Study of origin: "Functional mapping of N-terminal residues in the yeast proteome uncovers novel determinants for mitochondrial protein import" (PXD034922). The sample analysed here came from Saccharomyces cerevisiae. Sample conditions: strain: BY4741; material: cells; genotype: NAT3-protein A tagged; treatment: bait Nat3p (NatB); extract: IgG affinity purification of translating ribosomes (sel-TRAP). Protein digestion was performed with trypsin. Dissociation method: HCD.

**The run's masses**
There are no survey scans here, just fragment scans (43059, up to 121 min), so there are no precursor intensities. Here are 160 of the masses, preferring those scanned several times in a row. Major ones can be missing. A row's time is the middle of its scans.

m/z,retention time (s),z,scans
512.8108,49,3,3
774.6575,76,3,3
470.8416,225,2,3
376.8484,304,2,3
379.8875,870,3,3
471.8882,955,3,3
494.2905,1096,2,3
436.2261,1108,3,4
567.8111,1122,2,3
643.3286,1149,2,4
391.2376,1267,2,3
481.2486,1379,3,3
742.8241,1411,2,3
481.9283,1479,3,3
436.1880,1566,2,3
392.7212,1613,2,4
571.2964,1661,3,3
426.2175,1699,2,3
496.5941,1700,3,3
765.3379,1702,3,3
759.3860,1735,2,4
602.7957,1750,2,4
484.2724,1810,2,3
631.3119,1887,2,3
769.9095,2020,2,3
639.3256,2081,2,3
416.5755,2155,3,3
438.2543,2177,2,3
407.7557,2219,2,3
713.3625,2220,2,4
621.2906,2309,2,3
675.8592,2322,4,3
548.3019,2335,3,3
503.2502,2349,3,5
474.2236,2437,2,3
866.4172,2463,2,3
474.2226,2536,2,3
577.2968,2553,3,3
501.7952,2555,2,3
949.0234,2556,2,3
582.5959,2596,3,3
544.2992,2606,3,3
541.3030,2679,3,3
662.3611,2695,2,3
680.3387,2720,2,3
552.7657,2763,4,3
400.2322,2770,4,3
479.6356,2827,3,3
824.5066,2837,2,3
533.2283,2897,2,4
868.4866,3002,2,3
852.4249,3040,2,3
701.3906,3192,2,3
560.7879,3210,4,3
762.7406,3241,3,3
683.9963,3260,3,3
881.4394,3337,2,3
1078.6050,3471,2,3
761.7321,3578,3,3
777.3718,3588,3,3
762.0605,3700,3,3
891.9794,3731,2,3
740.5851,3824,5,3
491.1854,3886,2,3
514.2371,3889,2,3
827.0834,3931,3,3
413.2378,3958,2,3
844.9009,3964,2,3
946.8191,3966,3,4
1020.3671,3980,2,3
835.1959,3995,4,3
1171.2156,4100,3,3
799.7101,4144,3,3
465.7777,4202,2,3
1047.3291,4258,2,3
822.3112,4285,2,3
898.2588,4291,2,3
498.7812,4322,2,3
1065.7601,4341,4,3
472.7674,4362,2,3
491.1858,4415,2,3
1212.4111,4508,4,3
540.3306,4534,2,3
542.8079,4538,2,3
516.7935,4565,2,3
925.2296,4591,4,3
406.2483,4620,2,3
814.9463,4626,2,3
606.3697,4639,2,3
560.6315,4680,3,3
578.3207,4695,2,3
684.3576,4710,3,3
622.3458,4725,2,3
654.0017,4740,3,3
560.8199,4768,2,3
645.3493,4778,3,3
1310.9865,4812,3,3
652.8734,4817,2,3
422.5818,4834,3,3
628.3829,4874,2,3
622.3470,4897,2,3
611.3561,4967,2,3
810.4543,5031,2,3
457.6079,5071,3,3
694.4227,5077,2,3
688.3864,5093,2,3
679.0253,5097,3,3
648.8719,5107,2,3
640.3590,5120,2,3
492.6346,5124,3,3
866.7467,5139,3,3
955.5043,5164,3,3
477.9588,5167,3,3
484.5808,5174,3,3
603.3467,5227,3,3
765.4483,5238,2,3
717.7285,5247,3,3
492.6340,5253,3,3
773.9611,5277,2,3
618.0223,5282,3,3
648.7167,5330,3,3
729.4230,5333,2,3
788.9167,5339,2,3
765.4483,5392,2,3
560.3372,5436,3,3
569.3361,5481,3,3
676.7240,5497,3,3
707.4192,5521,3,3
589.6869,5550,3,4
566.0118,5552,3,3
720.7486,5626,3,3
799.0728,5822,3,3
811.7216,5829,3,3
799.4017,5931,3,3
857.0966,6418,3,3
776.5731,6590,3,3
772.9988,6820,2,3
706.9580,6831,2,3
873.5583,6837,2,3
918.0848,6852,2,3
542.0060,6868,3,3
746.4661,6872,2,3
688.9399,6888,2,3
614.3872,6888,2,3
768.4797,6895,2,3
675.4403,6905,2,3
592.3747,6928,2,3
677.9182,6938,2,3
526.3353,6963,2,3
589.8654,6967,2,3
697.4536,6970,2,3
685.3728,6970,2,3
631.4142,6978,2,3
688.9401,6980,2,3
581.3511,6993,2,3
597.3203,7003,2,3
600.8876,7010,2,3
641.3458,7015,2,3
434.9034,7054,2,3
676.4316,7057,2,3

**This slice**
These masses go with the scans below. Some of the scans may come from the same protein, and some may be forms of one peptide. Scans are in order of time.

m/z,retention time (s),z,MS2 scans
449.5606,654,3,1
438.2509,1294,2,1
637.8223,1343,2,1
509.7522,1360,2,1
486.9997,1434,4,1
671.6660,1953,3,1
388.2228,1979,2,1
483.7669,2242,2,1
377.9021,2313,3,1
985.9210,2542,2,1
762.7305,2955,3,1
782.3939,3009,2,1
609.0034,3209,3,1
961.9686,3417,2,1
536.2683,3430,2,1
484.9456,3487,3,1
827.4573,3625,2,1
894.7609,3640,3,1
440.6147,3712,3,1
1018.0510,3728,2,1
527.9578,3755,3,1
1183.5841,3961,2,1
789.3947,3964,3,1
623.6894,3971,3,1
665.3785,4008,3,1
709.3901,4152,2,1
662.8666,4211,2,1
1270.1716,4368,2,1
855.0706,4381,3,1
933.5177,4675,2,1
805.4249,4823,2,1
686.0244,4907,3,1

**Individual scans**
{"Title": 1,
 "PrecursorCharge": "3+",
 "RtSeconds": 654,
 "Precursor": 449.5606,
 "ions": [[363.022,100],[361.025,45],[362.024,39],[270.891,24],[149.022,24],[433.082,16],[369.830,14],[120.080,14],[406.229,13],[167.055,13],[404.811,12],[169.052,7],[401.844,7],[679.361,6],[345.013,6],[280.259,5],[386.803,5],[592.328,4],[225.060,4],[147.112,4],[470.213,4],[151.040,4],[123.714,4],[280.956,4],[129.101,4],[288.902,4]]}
Candidates: {"FGHQPTSSVASTK": "fairly high, 90%"}
Assignments: Imm-F (120.080) | y1-18 (129.101) | y1 (147.112) | y4 (406.229) | b4 (470.213) | y6 (592.328) | y7 (679.361)

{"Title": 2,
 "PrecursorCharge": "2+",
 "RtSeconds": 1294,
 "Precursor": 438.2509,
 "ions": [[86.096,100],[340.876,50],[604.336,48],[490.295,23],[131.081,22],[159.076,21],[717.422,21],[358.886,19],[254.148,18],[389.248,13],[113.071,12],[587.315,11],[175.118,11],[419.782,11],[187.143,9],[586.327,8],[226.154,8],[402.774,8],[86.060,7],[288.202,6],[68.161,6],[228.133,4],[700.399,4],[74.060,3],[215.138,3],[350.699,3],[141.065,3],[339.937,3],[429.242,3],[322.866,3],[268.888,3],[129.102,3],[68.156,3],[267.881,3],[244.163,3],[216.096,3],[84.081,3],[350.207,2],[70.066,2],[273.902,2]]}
Candidates: {"GTLNTTLR": "high, 99%"}
Assignments: Imm-T (74.060) | Imm-L/I (86.096) | a2 (131.081) | b2-18 (141.065) | b2 (159.076) | y1 (175.118) | internal-TL-28 (187.143) | internal-TL (215.138) | internal-NT (216.096) | internal-LN (228.133) | a3 (244.163) | b3-18 (254.148) | y2 (288.202) | y6-18(2+) (350.207) | y6-17(2+) (350.699) | y3 (389.248) | parent-18(2+) (429.242) | y4 (490.295) | y5-18 (586.327) | y5-17 (587.315) | y5 (604.336) | y6-17 (700.399) | y6 (717.422)

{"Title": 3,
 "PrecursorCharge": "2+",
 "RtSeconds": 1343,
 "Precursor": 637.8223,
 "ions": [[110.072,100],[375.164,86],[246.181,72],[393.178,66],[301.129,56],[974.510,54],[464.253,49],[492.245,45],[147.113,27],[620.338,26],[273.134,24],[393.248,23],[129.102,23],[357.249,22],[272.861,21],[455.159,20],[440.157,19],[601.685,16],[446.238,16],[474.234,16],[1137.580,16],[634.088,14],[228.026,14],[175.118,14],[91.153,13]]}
Candidates: {"HYETNVSSPLK": "fairly high, 90%"}
Assignments: Imm-H (110.072) | y1-18 (129.102) | y1 (147.113) | a2 (273.134) | b2 (301.129) | y3 (357.249) | y9 (974.510) | y10 (1137.580)

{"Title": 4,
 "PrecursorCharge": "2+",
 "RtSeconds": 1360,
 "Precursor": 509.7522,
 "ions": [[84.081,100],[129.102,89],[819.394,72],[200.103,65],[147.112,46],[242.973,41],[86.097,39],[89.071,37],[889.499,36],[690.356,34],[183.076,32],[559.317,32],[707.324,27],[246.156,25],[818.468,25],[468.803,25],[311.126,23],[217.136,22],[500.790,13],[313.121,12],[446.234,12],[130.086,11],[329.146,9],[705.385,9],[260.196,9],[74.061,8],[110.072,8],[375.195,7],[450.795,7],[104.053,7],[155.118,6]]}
Candidates: {"AQEMLAEAR": "high, 99%"}
Assignments: Imm-L/I (86.097) | Imm-M (104.053) | b2-17 (183.076) | b2 (200.103) | y2 (246.156) | b3 (329.146) | y3 (375.195) | y4 (446.234) | y5 (559.317) | y6 (690.356) | y7 (819.394)

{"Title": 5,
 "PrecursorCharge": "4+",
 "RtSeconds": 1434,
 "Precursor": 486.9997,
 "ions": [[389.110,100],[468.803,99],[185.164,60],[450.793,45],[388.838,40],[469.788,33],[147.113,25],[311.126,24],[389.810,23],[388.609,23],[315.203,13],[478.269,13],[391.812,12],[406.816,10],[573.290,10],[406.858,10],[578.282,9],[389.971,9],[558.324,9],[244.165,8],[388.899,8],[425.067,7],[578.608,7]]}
Candidates: {"LVTDENKEEESIKDAPK": "fairly high, 90%"}
Assignments: y1 (147.113) | a2 (185.164) | y2 (244.165) | y3 (315.203) | y5 (558.324) | y10(2+) (573.290) | y15(3+) (578.282)

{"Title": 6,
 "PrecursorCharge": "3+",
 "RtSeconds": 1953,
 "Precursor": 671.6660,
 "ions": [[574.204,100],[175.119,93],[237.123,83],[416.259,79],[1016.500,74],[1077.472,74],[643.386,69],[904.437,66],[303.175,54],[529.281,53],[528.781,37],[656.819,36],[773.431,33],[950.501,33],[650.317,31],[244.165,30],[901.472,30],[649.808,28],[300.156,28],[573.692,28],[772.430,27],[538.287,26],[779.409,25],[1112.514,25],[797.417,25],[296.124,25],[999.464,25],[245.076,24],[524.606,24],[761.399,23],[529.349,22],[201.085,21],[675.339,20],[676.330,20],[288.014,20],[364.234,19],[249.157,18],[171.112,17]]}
Candidates: {"LIHGTSTSAEDEENIIQR": "high, 99%"}
Assignments: y1 (175.119) | y2 (303.175) | b3 (364.234) | y3 (416.259) | y4 (529.349) | y5 (643.386) | y6 (772.430) | b8-18 (779.409) | b8 (797.417) | y7 (901.472) | y8-17 (999.464) | y8 (1016.500) | b11 (1112.514)

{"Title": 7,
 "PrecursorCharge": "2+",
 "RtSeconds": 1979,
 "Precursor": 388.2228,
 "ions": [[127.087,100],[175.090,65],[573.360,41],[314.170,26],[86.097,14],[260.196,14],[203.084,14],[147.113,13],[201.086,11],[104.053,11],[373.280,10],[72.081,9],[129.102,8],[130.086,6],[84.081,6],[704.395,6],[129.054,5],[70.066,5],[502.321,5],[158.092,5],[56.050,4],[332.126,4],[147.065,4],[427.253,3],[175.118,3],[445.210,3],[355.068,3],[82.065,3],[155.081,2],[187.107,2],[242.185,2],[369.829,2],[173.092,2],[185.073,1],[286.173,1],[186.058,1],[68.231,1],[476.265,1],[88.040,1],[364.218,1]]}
Candidates: {"AMAELLK": "high, 99%"}
Assignments: Imm-K-17 (84.081) | Imm-L/I (86.097) | Imm-M (104.053) | y1-18 (129.102) | y1-17 (130.086) | y1 (147.113) | internal-AE-28 (173.092) | a2 (175.090) | b2-18 (185.073) | internal-AE (201.086) | b2 (203.084) | y2-18 (242.185) | y2 (260.196) | internal-AEL (314.170) | internal-MAE (332.126) | y3 (373.280) | internal-AELL (427.253) | internal-MAEL (445.210) | y4 (502.321) | y5 (573.360) | y6 (704.395)

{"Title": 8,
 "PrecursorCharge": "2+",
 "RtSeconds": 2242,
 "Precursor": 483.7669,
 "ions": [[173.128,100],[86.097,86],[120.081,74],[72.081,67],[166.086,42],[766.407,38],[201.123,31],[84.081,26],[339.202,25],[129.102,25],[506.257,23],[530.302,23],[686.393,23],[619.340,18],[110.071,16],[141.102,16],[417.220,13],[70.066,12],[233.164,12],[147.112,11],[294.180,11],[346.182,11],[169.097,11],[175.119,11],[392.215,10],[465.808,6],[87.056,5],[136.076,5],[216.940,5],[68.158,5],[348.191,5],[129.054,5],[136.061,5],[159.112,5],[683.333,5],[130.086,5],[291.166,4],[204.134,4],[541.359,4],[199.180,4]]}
Candidates: {"SLFLNTSGK": "high, 99%"}
Assignments: Imm-K-17 (84.081) | Imm-L/I (86.097) | Imm-N (87.056) | Imm-F (120.081) | y1-18 (129.102) | y1-17 (130.086) | y1 (147.112) | a2 (173.128) | b2 (201.123) | y2 (204.134) | y3 (291.166) | b3 (348.191) | y4 (392.215) | y5 (506.257) | y6 (619.340) | y7 (766.407)

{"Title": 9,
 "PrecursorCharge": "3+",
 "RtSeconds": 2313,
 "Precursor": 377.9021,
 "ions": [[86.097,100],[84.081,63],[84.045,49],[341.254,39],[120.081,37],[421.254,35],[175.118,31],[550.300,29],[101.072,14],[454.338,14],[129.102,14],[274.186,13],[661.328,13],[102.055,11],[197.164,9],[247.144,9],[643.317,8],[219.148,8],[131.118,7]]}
Candidates: {"KVILQEFVR": "high, 99%"}
Assignments: Imm-E-18 (84.045) | Imm-K-17 (84.081) | Imm-L/I (86.097) | Imm-Q (101.072) | Imm-E (102.055) | Imm-F (120.081) | y1 (175.118) | internal-FV-28 (219.148) | internal-FV (247.144) | y2 (274.186) | b3 (341.254) | y3 (421.254) | b4 (454.338) | y4 (550.300) | y5-17 (661.328)

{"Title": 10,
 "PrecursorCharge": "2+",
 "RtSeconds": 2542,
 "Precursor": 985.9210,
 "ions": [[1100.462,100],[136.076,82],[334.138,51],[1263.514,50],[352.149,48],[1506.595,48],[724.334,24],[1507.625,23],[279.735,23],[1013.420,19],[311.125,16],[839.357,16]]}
Candidates: {"TSYIDQYSSSDSNFNSR": "fairly high, 90%"}
Assignments: Imm-Y (136.076) | b3-18 (334.138) | b3 (352.149) | y6 (724.334) | y7 (839.357) | y9 (1013.420) | y10 (1100.462) | y11 (1263.514) | y13 (1506.595)

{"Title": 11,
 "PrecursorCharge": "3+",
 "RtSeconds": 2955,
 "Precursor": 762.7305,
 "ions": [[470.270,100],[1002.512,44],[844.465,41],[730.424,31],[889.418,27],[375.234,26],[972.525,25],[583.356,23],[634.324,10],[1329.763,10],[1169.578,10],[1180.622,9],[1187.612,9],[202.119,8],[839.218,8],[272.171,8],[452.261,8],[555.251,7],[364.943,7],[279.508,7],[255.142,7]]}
Candidates: {"KTSQSLEDLPSQQNFIPTPR": "fairly high, 90%"}
Assignments: y2-17 (255.142) | y2 (272.171) | y4-18 (452.261) | y4 (470.270) | internal-PSQQN (555.251) | y5 (583.356) | y11-17(2+) (634.324) | y6 (730.424) | y7 (844.465) | b8 (889.418) | y8 (972.525) | b9 (1002.512) | b11-17 (1169.578) | y10 (1187.612)

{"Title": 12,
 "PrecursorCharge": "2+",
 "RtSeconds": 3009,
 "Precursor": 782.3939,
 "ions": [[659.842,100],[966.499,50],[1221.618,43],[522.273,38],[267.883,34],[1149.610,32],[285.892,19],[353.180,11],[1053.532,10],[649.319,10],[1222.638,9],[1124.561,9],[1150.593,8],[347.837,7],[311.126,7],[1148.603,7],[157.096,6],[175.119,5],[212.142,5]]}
Candidates: {"SASPPASPSYPSIFR": "fairly high, 90%"}
Assignments: y1 (175.119) | internal-ASPP (353.180) | y12(2+) (659.842) | y8 (966.499) | y9 (1053.532) | y10 (1124.561) | y11 (1221.618)

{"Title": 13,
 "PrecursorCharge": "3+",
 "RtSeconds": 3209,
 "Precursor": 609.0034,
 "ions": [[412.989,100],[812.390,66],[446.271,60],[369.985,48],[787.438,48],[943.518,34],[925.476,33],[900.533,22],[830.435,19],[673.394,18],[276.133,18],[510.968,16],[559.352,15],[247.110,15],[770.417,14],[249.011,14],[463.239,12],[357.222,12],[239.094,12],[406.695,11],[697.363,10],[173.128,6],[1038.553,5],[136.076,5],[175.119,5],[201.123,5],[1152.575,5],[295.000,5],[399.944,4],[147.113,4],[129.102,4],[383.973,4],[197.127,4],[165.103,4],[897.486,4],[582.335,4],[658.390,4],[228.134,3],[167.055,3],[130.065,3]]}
Candidates: {"SRLPQDDILNNIGTLR": "high, 99%"}
Assignments: y1 (175.119) | internal-LN (228.134) | b3 (357.222) | b7(2+) (406.695) | y4 (446.271) | b8(2+) (463.239) | y5 (559.352) | b5 (582.335) | y6 (673.394) | b6 (697.363) | y7-17 (770.417) | y7 (787.438) | b7 (812.390) | y8 (900.533) | b8 (925.476) | b9 (1038.553)

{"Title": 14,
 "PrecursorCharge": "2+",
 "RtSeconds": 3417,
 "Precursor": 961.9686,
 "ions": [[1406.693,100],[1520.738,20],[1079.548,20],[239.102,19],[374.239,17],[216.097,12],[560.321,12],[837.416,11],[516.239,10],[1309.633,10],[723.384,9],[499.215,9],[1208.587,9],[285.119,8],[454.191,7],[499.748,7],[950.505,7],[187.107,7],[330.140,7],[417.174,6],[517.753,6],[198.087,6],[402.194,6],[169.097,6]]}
Candidates: {"VSNTNPTEELNYWNIK with an M+1 precursor": "high, 99%"}
Assignments: b2-18 (169.097) | b2 (187.107) | internal-NT-18 (198.087) | internal-NT (216.097) | internal-NTN (330.140) | y3 (374.239) | b4 (402.194) | internal-SNTN (417.174) | b5-17 (499.215) | b5 (516.239) | y4 (560.321) | y5 (723.384) | y6 (837.416) | y7 (950.505) | y8 (1079.548) | y9 (1208.587) | y10 (1309.633) | y11 (1406.693) | y12 (1520.738)

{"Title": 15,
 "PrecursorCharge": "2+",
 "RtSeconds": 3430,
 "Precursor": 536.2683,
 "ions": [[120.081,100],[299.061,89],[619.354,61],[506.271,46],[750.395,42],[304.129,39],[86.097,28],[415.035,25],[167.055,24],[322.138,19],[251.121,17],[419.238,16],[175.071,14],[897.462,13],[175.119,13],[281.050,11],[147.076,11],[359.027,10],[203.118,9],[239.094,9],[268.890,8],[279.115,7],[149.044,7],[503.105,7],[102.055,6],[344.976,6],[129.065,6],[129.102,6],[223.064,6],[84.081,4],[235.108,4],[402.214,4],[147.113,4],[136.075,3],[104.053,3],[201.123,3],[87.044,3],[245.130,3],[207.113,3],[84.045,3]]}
Candidates: {"SSFMLSPFR": "high, 99%"}
Assignments: Imm-L/I (86.097) | Imm-M (104.053) | Imm-F (120.081) | a2 (147.076) | b2 (175.071) | y1 (175.119) | internal-LS (201.123) | internal-SF-28 (207.113) | internal-SF (235.108) | internal-ML (245.130) | internal-FM-28 (251.121) | internal-FM (279.115) | b3-18 (304.129) | b3 (322.138) | y3-17 (402.214) | y3 (419.238) | y4 (506.271) | y5 (619.354) | y6 (750.395) | y7 (897.462)

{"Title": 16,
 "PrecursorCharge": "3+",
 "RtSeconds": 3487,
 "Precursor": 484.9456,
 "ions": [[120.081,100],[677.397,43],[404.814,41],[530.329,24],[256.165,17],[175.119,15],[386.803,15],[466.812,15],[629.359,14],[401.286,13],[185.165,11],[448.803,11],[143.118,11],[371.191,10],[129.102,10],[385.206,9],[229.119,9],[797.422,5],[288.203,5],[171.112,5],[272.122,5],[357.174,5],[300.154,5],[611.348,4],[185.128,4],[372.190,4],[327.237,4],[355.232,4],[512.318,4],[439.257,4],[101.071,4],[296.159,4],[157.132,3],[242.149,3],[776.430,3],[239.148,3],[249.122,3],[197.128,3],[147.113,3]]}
Candidates: {"KVISNSFFELLR": "high, 99%"}
Assignments: Imm-F (120.081) | y1 (175.119) | y2 (288.203) | y3 (401.286) | y4-18 (512.318) | y4 (530.329) | b6-18 (611.348) | b6 (629.359) | y5 (677.397) | b7 (776.430)

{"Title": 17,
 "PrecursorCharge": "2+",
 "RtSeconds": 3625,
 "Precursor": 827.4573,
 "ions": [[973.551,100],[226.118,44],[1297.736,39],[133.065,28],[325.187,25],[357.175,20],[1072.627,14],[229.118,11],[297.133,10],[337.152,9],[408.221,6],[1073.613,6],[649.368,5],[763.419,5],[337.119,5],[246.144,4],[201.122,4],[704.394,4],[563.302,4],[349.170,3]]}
Candidates: {"LDQPQVPLSLTLSDK": "high, 99%"}
Assignments: a2 (201.122) | internal-QP (226.118) | b2 (229.118) | internal-PQV (325.187) | y3 (349.170) | b3 (357.175) | y5 (563.302) | y12(2+) (649.368) | y13-18(2+) (704.394) | y7 (763.419) | y9 (973.551) | y10 (1072.627) | b10-18 (1073.613) | y12 (1297.736)

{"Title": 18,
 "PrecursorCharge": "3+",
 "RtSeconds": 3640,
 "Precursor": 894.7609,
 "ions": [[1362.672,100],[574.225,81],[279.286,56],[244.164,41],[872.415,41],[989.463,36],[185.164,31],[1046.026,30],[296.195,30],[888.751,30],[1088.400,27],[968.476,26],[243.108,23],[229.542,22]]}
Candidates: {"QNYNALFSGGNISEHDTALTMELR with an M+1 precursor": "low, 60%"}
Assignments: b2 (243.108) | b5-17 (574.225) | y16(2+) (872.415) | parent-17(3+) (888.751) | y18(2+) (989.463) | y19(2+) (1046.026)

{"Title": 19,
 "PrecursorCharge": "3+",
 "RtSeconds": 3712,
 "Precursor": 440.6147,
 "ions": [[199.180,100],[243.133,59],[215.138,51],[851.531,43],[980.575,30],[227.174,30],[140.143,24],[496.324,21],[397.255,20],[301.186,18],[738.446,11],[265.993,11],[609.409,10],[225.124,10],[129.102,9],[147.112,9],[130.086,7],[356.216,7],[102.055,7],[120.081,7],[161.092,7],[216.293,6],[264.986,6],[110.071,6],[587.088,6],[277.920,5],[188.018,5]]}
Candidates: {"ILLELELVHLK": "high, 99%"}
Assignments: Imm-E (102.055) | Imm-H (110.071) | y1-18 (129.102) | y1-17 (130.086) | y1 (147.112) | a2 (199.180) | internal-LE-28 (215.138) | internal-LE-18 (225.124) | b2 (227.174) | internal-LE (243.133) | internal-LLE (356.216) | y3 (397.255) | y4 (496.324) | y5 (609.409) | y6 (738.446) | y7 (851.531) | y8 (980.575)

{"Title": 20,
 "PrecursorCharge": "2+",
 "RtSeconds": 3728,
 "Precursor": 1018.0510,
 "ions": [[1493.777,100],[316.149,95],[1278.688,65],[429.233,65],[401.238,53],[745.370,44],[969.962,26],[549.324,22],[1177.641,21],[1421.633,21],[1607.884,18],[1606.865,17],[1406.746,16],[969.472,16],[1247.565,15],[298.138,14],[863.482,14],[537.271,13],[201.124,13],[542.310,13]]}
Candidates: {"LSDILSQTNSINSLTTSIK": "high, 99%"}
Assignments: b2 (201.124) | b3-18 (298.138) | b3 (316.149) | a4 (401.238) | b4 (429.233) | y5 (549.324) | y8 (863.482) | y11 (1177.641) | y12 (1278.688) | y13 (1406.746) | y14 (1493.777) | y15 (1606.865)

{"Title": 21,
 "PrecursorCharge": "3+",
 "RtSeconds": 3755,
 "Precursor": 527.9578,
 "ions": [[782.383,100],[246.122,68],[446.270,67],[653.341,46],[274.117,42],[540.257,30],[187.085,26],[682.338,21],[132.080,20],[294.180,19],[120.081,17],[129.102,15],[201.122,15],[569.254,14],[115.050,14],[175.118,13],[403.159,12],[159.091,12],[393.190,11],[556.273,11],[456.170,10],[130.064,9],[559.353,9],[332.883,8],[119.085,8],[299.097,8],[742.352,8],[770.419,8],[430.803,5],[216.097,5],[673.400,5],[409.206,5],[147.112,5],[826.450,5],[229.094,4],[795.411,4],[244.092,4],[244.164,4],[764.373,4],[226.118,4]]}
Against scan 13, the neutral mass is about 243.14 Da lighter. Recurring here: scan 13's y1, y4, y5 and y6. Moved by the same mass: that scan's b7 to 569.254 (b5 here), b8 to 682.338 (b6 here).
Candidates: {"LPQDDILNNIGTLR": "high, 99%"}
Assignments: y1 (175.118) | y4 (446.270) | internal-PQDD (456.170) | y5 (559.353) | b5 (569.254) | y6 (673.400) | b6 (682.338) | y7-17 (770.419)

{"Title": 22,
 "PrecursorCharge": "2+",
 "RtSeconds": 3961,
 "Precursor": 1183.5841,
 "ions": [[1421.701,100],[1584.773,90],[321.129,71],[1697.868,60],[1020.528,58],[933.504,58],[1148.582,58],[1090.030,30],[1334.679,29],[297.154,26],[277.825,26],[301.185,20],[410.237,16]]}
Candidates: {"TSPSPAQLYSWQSPTLSFSGPK": "fairly high, 90%"}
Assignments: internal-PAQ (297.154) | y3 (301.185) | internal-PAQL (410.237) | y9 (933.504) | y10 (1020.528) | y11 (1148.582) | y12 (1334.679) | y13 (1421.701) | y14 (1584.773) | y15 (1697.868)

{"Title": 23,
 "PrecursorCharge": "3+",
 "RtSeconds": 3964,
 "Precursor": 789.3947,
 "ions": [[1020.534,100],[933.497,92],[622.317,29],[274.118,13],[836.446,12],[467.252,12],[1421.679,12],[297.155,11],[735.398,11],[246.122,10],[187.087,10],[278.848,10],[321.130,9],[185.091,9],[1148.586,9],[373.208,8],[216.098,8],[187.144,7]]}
Same neutral mass as scan 22, at another charge and at about the same time. Recurring here: scan 22's y9, y10 and y11.
Candidates: {"TSPSPAQLYSWQSPTLSFSGPK": "fairly high, 90%"}
Assignments: internal-SP (185.091) | internal-QS (216.098) | internal-SW-28 (246.122) | internal-SW (274.118) | internal-PAQ (297.155) | y9(2+) (467.252) | y6 (622.317) | y7 (735.398) | y8 (836.446) | y9 (933.497) | y10 (1020.534) | y11 (1148.586)

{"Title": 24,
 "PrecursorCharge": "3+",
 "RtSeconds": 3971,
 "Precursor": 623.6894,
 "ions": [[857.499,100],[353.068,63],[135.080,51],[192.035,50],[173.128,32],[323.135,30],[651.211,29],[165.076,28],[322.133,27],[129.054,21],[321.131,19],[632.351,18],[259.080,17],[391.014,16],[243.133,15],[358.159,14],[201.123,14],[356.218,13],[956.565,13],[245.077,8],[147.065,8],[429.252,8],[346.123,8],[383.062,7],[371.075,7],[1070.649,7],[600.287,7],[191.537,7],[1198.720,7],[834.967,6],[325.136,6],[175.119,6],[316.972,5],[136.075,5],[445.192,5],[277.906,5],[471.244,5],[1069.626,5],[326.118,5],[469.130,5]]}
Candidates: {"VTDEILELVPKPNVFR": "fairly high, 90%"}
Assignments: a2 (173.128) | y1 (175.119) | b2 (201.123) | internal-TDE (346.123) | internal-EIL (356.218) | internal-DEI (358.159) | y7(2+) (429.252) | b4 (445.192) | internal-DEIL (471.244) | y5 (632.351) | y14(2+) (834.967) | y7 (857.499) | y8 (956.565)

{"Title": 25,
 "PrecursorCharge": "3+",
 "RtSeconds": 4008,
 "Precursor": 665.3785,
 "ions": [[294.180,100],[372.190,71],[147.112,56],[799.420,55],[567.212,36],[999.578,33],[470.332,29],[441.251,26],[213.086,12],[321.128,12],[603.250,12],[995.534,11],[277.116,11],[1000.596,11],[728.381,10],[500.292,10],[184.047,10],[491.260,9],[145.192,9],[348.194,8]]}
Candidates: {"KELDEIAPVPDAFVPIIK": "fairly high, 90%"}
Assignments: y1 (147.112) | internal-PVP (294.180) | y4 (470.332) | y9(2+) (500.292) | b6 (728.381) | b7 (799.420) | b9 (995.534) | y9 (999.578)

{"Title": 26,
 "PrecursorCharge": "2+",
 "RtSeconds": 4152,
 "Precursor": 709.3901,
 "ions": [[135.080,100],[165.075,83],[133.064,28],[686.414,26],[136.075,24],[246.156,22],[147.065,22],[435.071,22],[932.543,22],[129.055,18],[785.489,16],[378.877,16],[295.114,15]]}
Candidates: {"LENEFVVLLDAR": "fairly high, 90%"}
Assignments: y2 (246.156) | y6 (686.414) | y7 (785.489) | y8 (932.543)

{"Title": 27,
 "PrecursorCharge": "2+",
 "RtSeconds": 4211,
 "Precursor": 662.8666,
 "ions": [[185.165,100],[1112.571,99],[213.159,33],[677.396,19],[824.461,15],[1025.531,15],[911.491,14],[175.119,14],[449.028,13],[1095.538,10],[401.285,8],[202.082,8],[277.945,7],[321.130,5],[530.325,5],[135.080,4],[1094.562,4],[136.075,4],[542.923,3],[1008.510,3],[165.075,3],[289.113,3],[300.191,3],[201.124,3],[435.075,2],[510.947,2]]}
Relative to scan 16, this peptide measures about 128.10 Da lighter. Shared peaks include that scan's y1, y3, y4 and y5.
Candidates: {"VISNSFFELLR": "high, 99%"}
Assignments: y1 (175.119) | a2 (185.165) | internal-IS (201.124) | internal-SN (202.082) | b2 (213.159) | internal-SNS (289.113) | b3 (300.191) | y3 (401.285) | y4 (530.325) | y5 (677.396) | y6 (824.461) | y7 (911.491) | y8-17 (1008.510) | y8 (1025.531) | y9-18 (1094.562) | y9-17 (1095.538) | y9 (1112.571)

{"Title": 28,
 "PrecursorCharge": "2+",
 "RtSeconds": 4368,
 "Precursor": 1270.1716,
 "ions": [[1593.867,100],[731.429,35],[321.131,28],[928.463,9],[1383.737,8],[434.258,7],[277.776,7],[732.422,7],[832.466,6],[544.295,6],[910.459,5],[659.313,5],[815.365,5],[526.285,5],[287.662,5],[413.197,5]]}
Candidates: {"TTIDIDTSVPIISSYTTPTVSLSK": "fairly high, 90%"}
Assignments: b4-18 (413.197) | y4 (434.258) | b5-18 (526.285) | b5 (544.295) | b6 (659.313) | y7 (731.429) | y8 (832.466) | b9-18 (928.463) | y13 (1383.737) | y15 (1593.867)

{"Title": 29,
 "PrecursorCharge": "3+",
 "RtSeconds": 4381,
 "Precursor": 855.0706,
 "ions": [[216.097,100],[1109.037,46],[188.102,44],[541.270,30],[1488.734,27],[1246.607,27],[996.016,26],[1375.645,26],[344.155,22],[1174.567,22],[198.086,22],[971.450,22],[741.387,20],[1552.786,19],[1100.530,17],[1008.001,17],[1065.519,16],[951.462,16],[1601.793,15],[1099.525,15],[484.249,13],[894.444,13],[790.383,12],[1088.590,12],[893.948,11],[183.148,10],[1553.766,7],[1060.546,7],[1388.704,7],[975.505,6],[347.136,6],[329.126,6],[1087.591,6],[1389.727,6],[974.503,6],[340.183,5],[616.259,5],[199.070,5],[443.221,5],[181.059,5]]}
Candidates: {"NTMSDIDNALLEFKDDSIGPPDR": "high, 99%"}
Assignments: a2 (188.102) | b2-18 (198.086) | b2-17 (199.070) | b2 (216.097) | b3-18 (329.126) | b3 (347.136) | y4 (484.249) | y5 (541.270) | y7 (741.387) | y16(2+) (893.948) | y16(2+) M+1 (894.444) | y17(2+) (951.462) | y9 (971.450) | y18(2+) (1008.001) | y19(2+) (1065.519) | y10 (1099.525) | y20-17(2+) (1100.530) | y20(2+) (1109.037) | y21(2+) (1174.567) | y11 (1246.607) | y12 (1375.645) | y13 (1488.734) | y14 (1601.793)
Likely interfering peptide: SQQVEPIEVYSDVLALSMRPDGK [z=3] - b3 (344.155) | b4 (443.221) | y7 (790.383) | y9 (974.503) | y10 (1087.591)

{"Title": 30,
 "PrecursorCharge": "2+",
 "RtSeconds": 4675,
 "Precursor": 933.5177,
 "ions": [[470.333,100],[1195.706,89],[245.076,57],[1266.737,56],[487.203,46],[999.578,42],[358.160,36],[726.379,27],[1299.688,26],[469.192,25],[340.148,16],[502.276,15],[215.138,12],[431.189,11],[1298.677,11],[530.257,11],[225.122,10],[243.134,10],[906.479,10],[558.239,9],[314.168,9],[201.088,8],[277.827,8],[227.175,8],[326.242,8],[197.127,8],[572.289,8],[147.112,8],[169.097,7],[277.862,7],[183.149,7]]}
Against scan 25, the neutral mass is about 128.09 Da lighter. Shared peaks include scan 25's y1, y4 and y9.
Candidates: {"ELDEIAPVPDAFVPIIK": "high, 99%"}
Assignments: y1 (147.112) | internal-AP (169.097) | internal-PV (197.127) | a2 (215.138) | b2-18 (225.122) | internal-II (227.175) | b2 (243.134) | internal-DE (245.076) | internal-EIA (314.168) | b3-18 (340.148) | b3 (358.160) | internal-PDAF (431.189) | b4-18 (469.192) | y4 (470.333) | b4 (487.203) | internal-PDAFV (530.257) | y9 (999.578) | y11 (1195.706) | y12 (1266.737)

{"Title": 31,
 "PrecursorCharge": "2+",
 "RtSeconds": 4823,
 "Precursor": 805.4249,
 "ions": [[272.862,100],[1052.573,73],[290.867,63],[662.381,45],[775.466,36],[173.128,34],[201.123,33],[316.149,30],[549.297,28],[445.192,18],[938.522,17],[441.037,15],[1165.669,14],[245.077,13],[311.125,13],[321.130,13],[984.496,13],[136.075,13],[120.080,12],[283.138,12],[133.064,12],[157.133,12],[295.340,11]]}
Candidates: {"SLDEINYLLSSISR": "high, 99%"}
Assignments: Imm-Y (136.075) | a2 (173.128) | b2 (201.123) | internal-DE (245.077) | b3 (316.149) | b4 (445.192) | y5 (549.297) | y6 (662.381) | y7 (775.466) | y8 (938.522) | y9 (1052.573)

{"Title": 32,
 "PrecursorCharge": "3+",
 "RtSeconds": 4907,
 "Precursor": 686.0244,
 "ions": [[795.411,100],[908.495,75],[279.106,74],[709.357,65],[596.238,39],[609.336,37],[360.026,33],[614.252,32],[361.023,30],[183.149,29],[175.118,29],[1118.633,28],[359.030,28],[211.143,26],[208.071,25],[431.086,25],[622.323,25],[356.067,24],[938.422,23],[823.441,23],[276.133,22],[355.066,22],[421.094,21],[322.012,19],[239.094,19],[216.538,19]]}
Candidates: {"QQNQDPINPLIWFSISR": "fairly high, 90%"}
Assignments: y1 (175.118) | internal-PI-28 (183.149) | internal-PI (211.143) | b5-18 (596.238) | y5 (609.336) | b5 (614.252) | y6 (795.411) | y7 (908.495) | b8 (938.422) | y9 (1118.633)

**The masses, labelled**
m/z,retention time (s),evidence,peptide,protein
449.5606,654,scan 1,FGHQPTSSVASTK,BCK1
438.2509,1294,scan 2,GTLNTTLR,URB1
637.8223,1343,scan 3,HYETNVSSPLK,BCK1
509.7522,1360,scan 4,AQEMLAEAR,BOI2
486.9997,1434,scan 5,LVTDENKEEESIKDAPK,PAP1
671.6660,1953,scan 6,LIHGTSTSAEDEENIIQR,CDC53
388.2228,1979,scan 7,AMAELLK,URB1
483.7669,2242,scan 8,SLFLNTSGK,BCK1
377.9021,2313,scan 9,KVILQEFVR,PAP1
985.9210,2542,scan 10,TSYIDQYSSSDSNFNSR,BOI2
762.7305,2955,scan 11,KTSQSLEDLPSQQNFIPTPR,BOI2
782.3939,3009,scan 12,SASPPASPSYPSIFR,BCK1
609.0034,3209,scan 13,SRLPQDDILNNIGTLR,URB1
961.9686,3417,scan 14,VSNTNPTEELNYWNIK with an M+1 precursor,BCK1
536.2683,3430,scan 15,SSFMLSPFR,BOI2
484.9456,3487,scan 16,KVISNSFFELLR,URB1
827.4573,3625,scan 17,LDQPQVPLSLTLSDK,PAP1
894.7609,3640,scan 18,QNYNALFSGGNISEHDTALTMELR with an M+1 precursor (uncertain),"VPS53, if the peptide is right"
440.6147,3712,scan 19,ILLELELVHLK,BOI2
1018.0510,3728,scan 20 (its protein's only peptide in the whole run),LSDILSQTNSINSLTTSIK,NKP1 (rests on one peptide)
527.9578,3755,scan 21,LPQDDILNNIGTLR,URB1
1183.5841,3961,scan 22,TSPSPAQLYSWQSPTLSFSGPK,BOI2
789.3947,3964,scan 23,TSPSPAQLYSWQSPTLSFSGPK,BOI2
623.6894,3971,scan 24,VTDEILELVPKPNVFR,PAP1
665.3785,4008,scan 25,KELDEIAPVPDAFVPIIK,PAP1
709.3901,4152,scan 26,LENEFVVLLDAR,CDC53
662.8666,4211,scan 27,VISNSFFELLR,URB1
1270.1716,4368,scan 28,TTIDIDTSVPIISSYTTPTVSLSK,BOI2
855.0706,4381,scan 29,NTMSDIDNALLEFKDDSIGPPDR,BOI2
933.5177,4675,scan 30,ELDEIAPVPDAFVPIIK,PAP1
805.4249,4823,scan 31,SLDEINYLLSSISR,VPS53
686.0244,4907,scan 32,QQNQDPINPLIWFSISR,URB1

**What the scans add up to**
- Scans 1, 3, 8, 12 and 14: 5 peptides of Serine/threonine-protein kinase BCK1/SLK1/SSP31 (BCK1, Q01389). These scans cover residues 25-37, 342-356, 404-414, 624-632 and 715-730 of its 1478 residues.
- Scans 2, 7, 13, 16, 21, 27 and 32: 7 peptides of Nucleolar pre-ribosomal-associated protein 1 (URB1, P34241). These scans cover residues 1173-1191, 1534-1550, 1695-1710 and 1715-1722 of its 1764 residues.
- Scans 4, 10, 11, 15, 19, 22, 23, 28 and 29: 8 peptides of BEM1-interacting protein 2 (BOI2, P39969). These scans cover residues 175-197, 297-307, 371-390, 465-486, 488-504, 647-655 and 885-917 of its 1040 residues.
- Scans 5, 9, 17, 24, 25 and 30: 6 peptides of Poly(A) polymerase (PAP1, P29468). These scans cover residues 128-145, 160-174, 193-208, 322-330 and 442-458 of its 568 residues.
- Scans 6 and 26: 2 peptides of Cell division control protein 53 (CDC53, Q12018). These scans cover residues 295-306 and 489-506 of its 815 residues.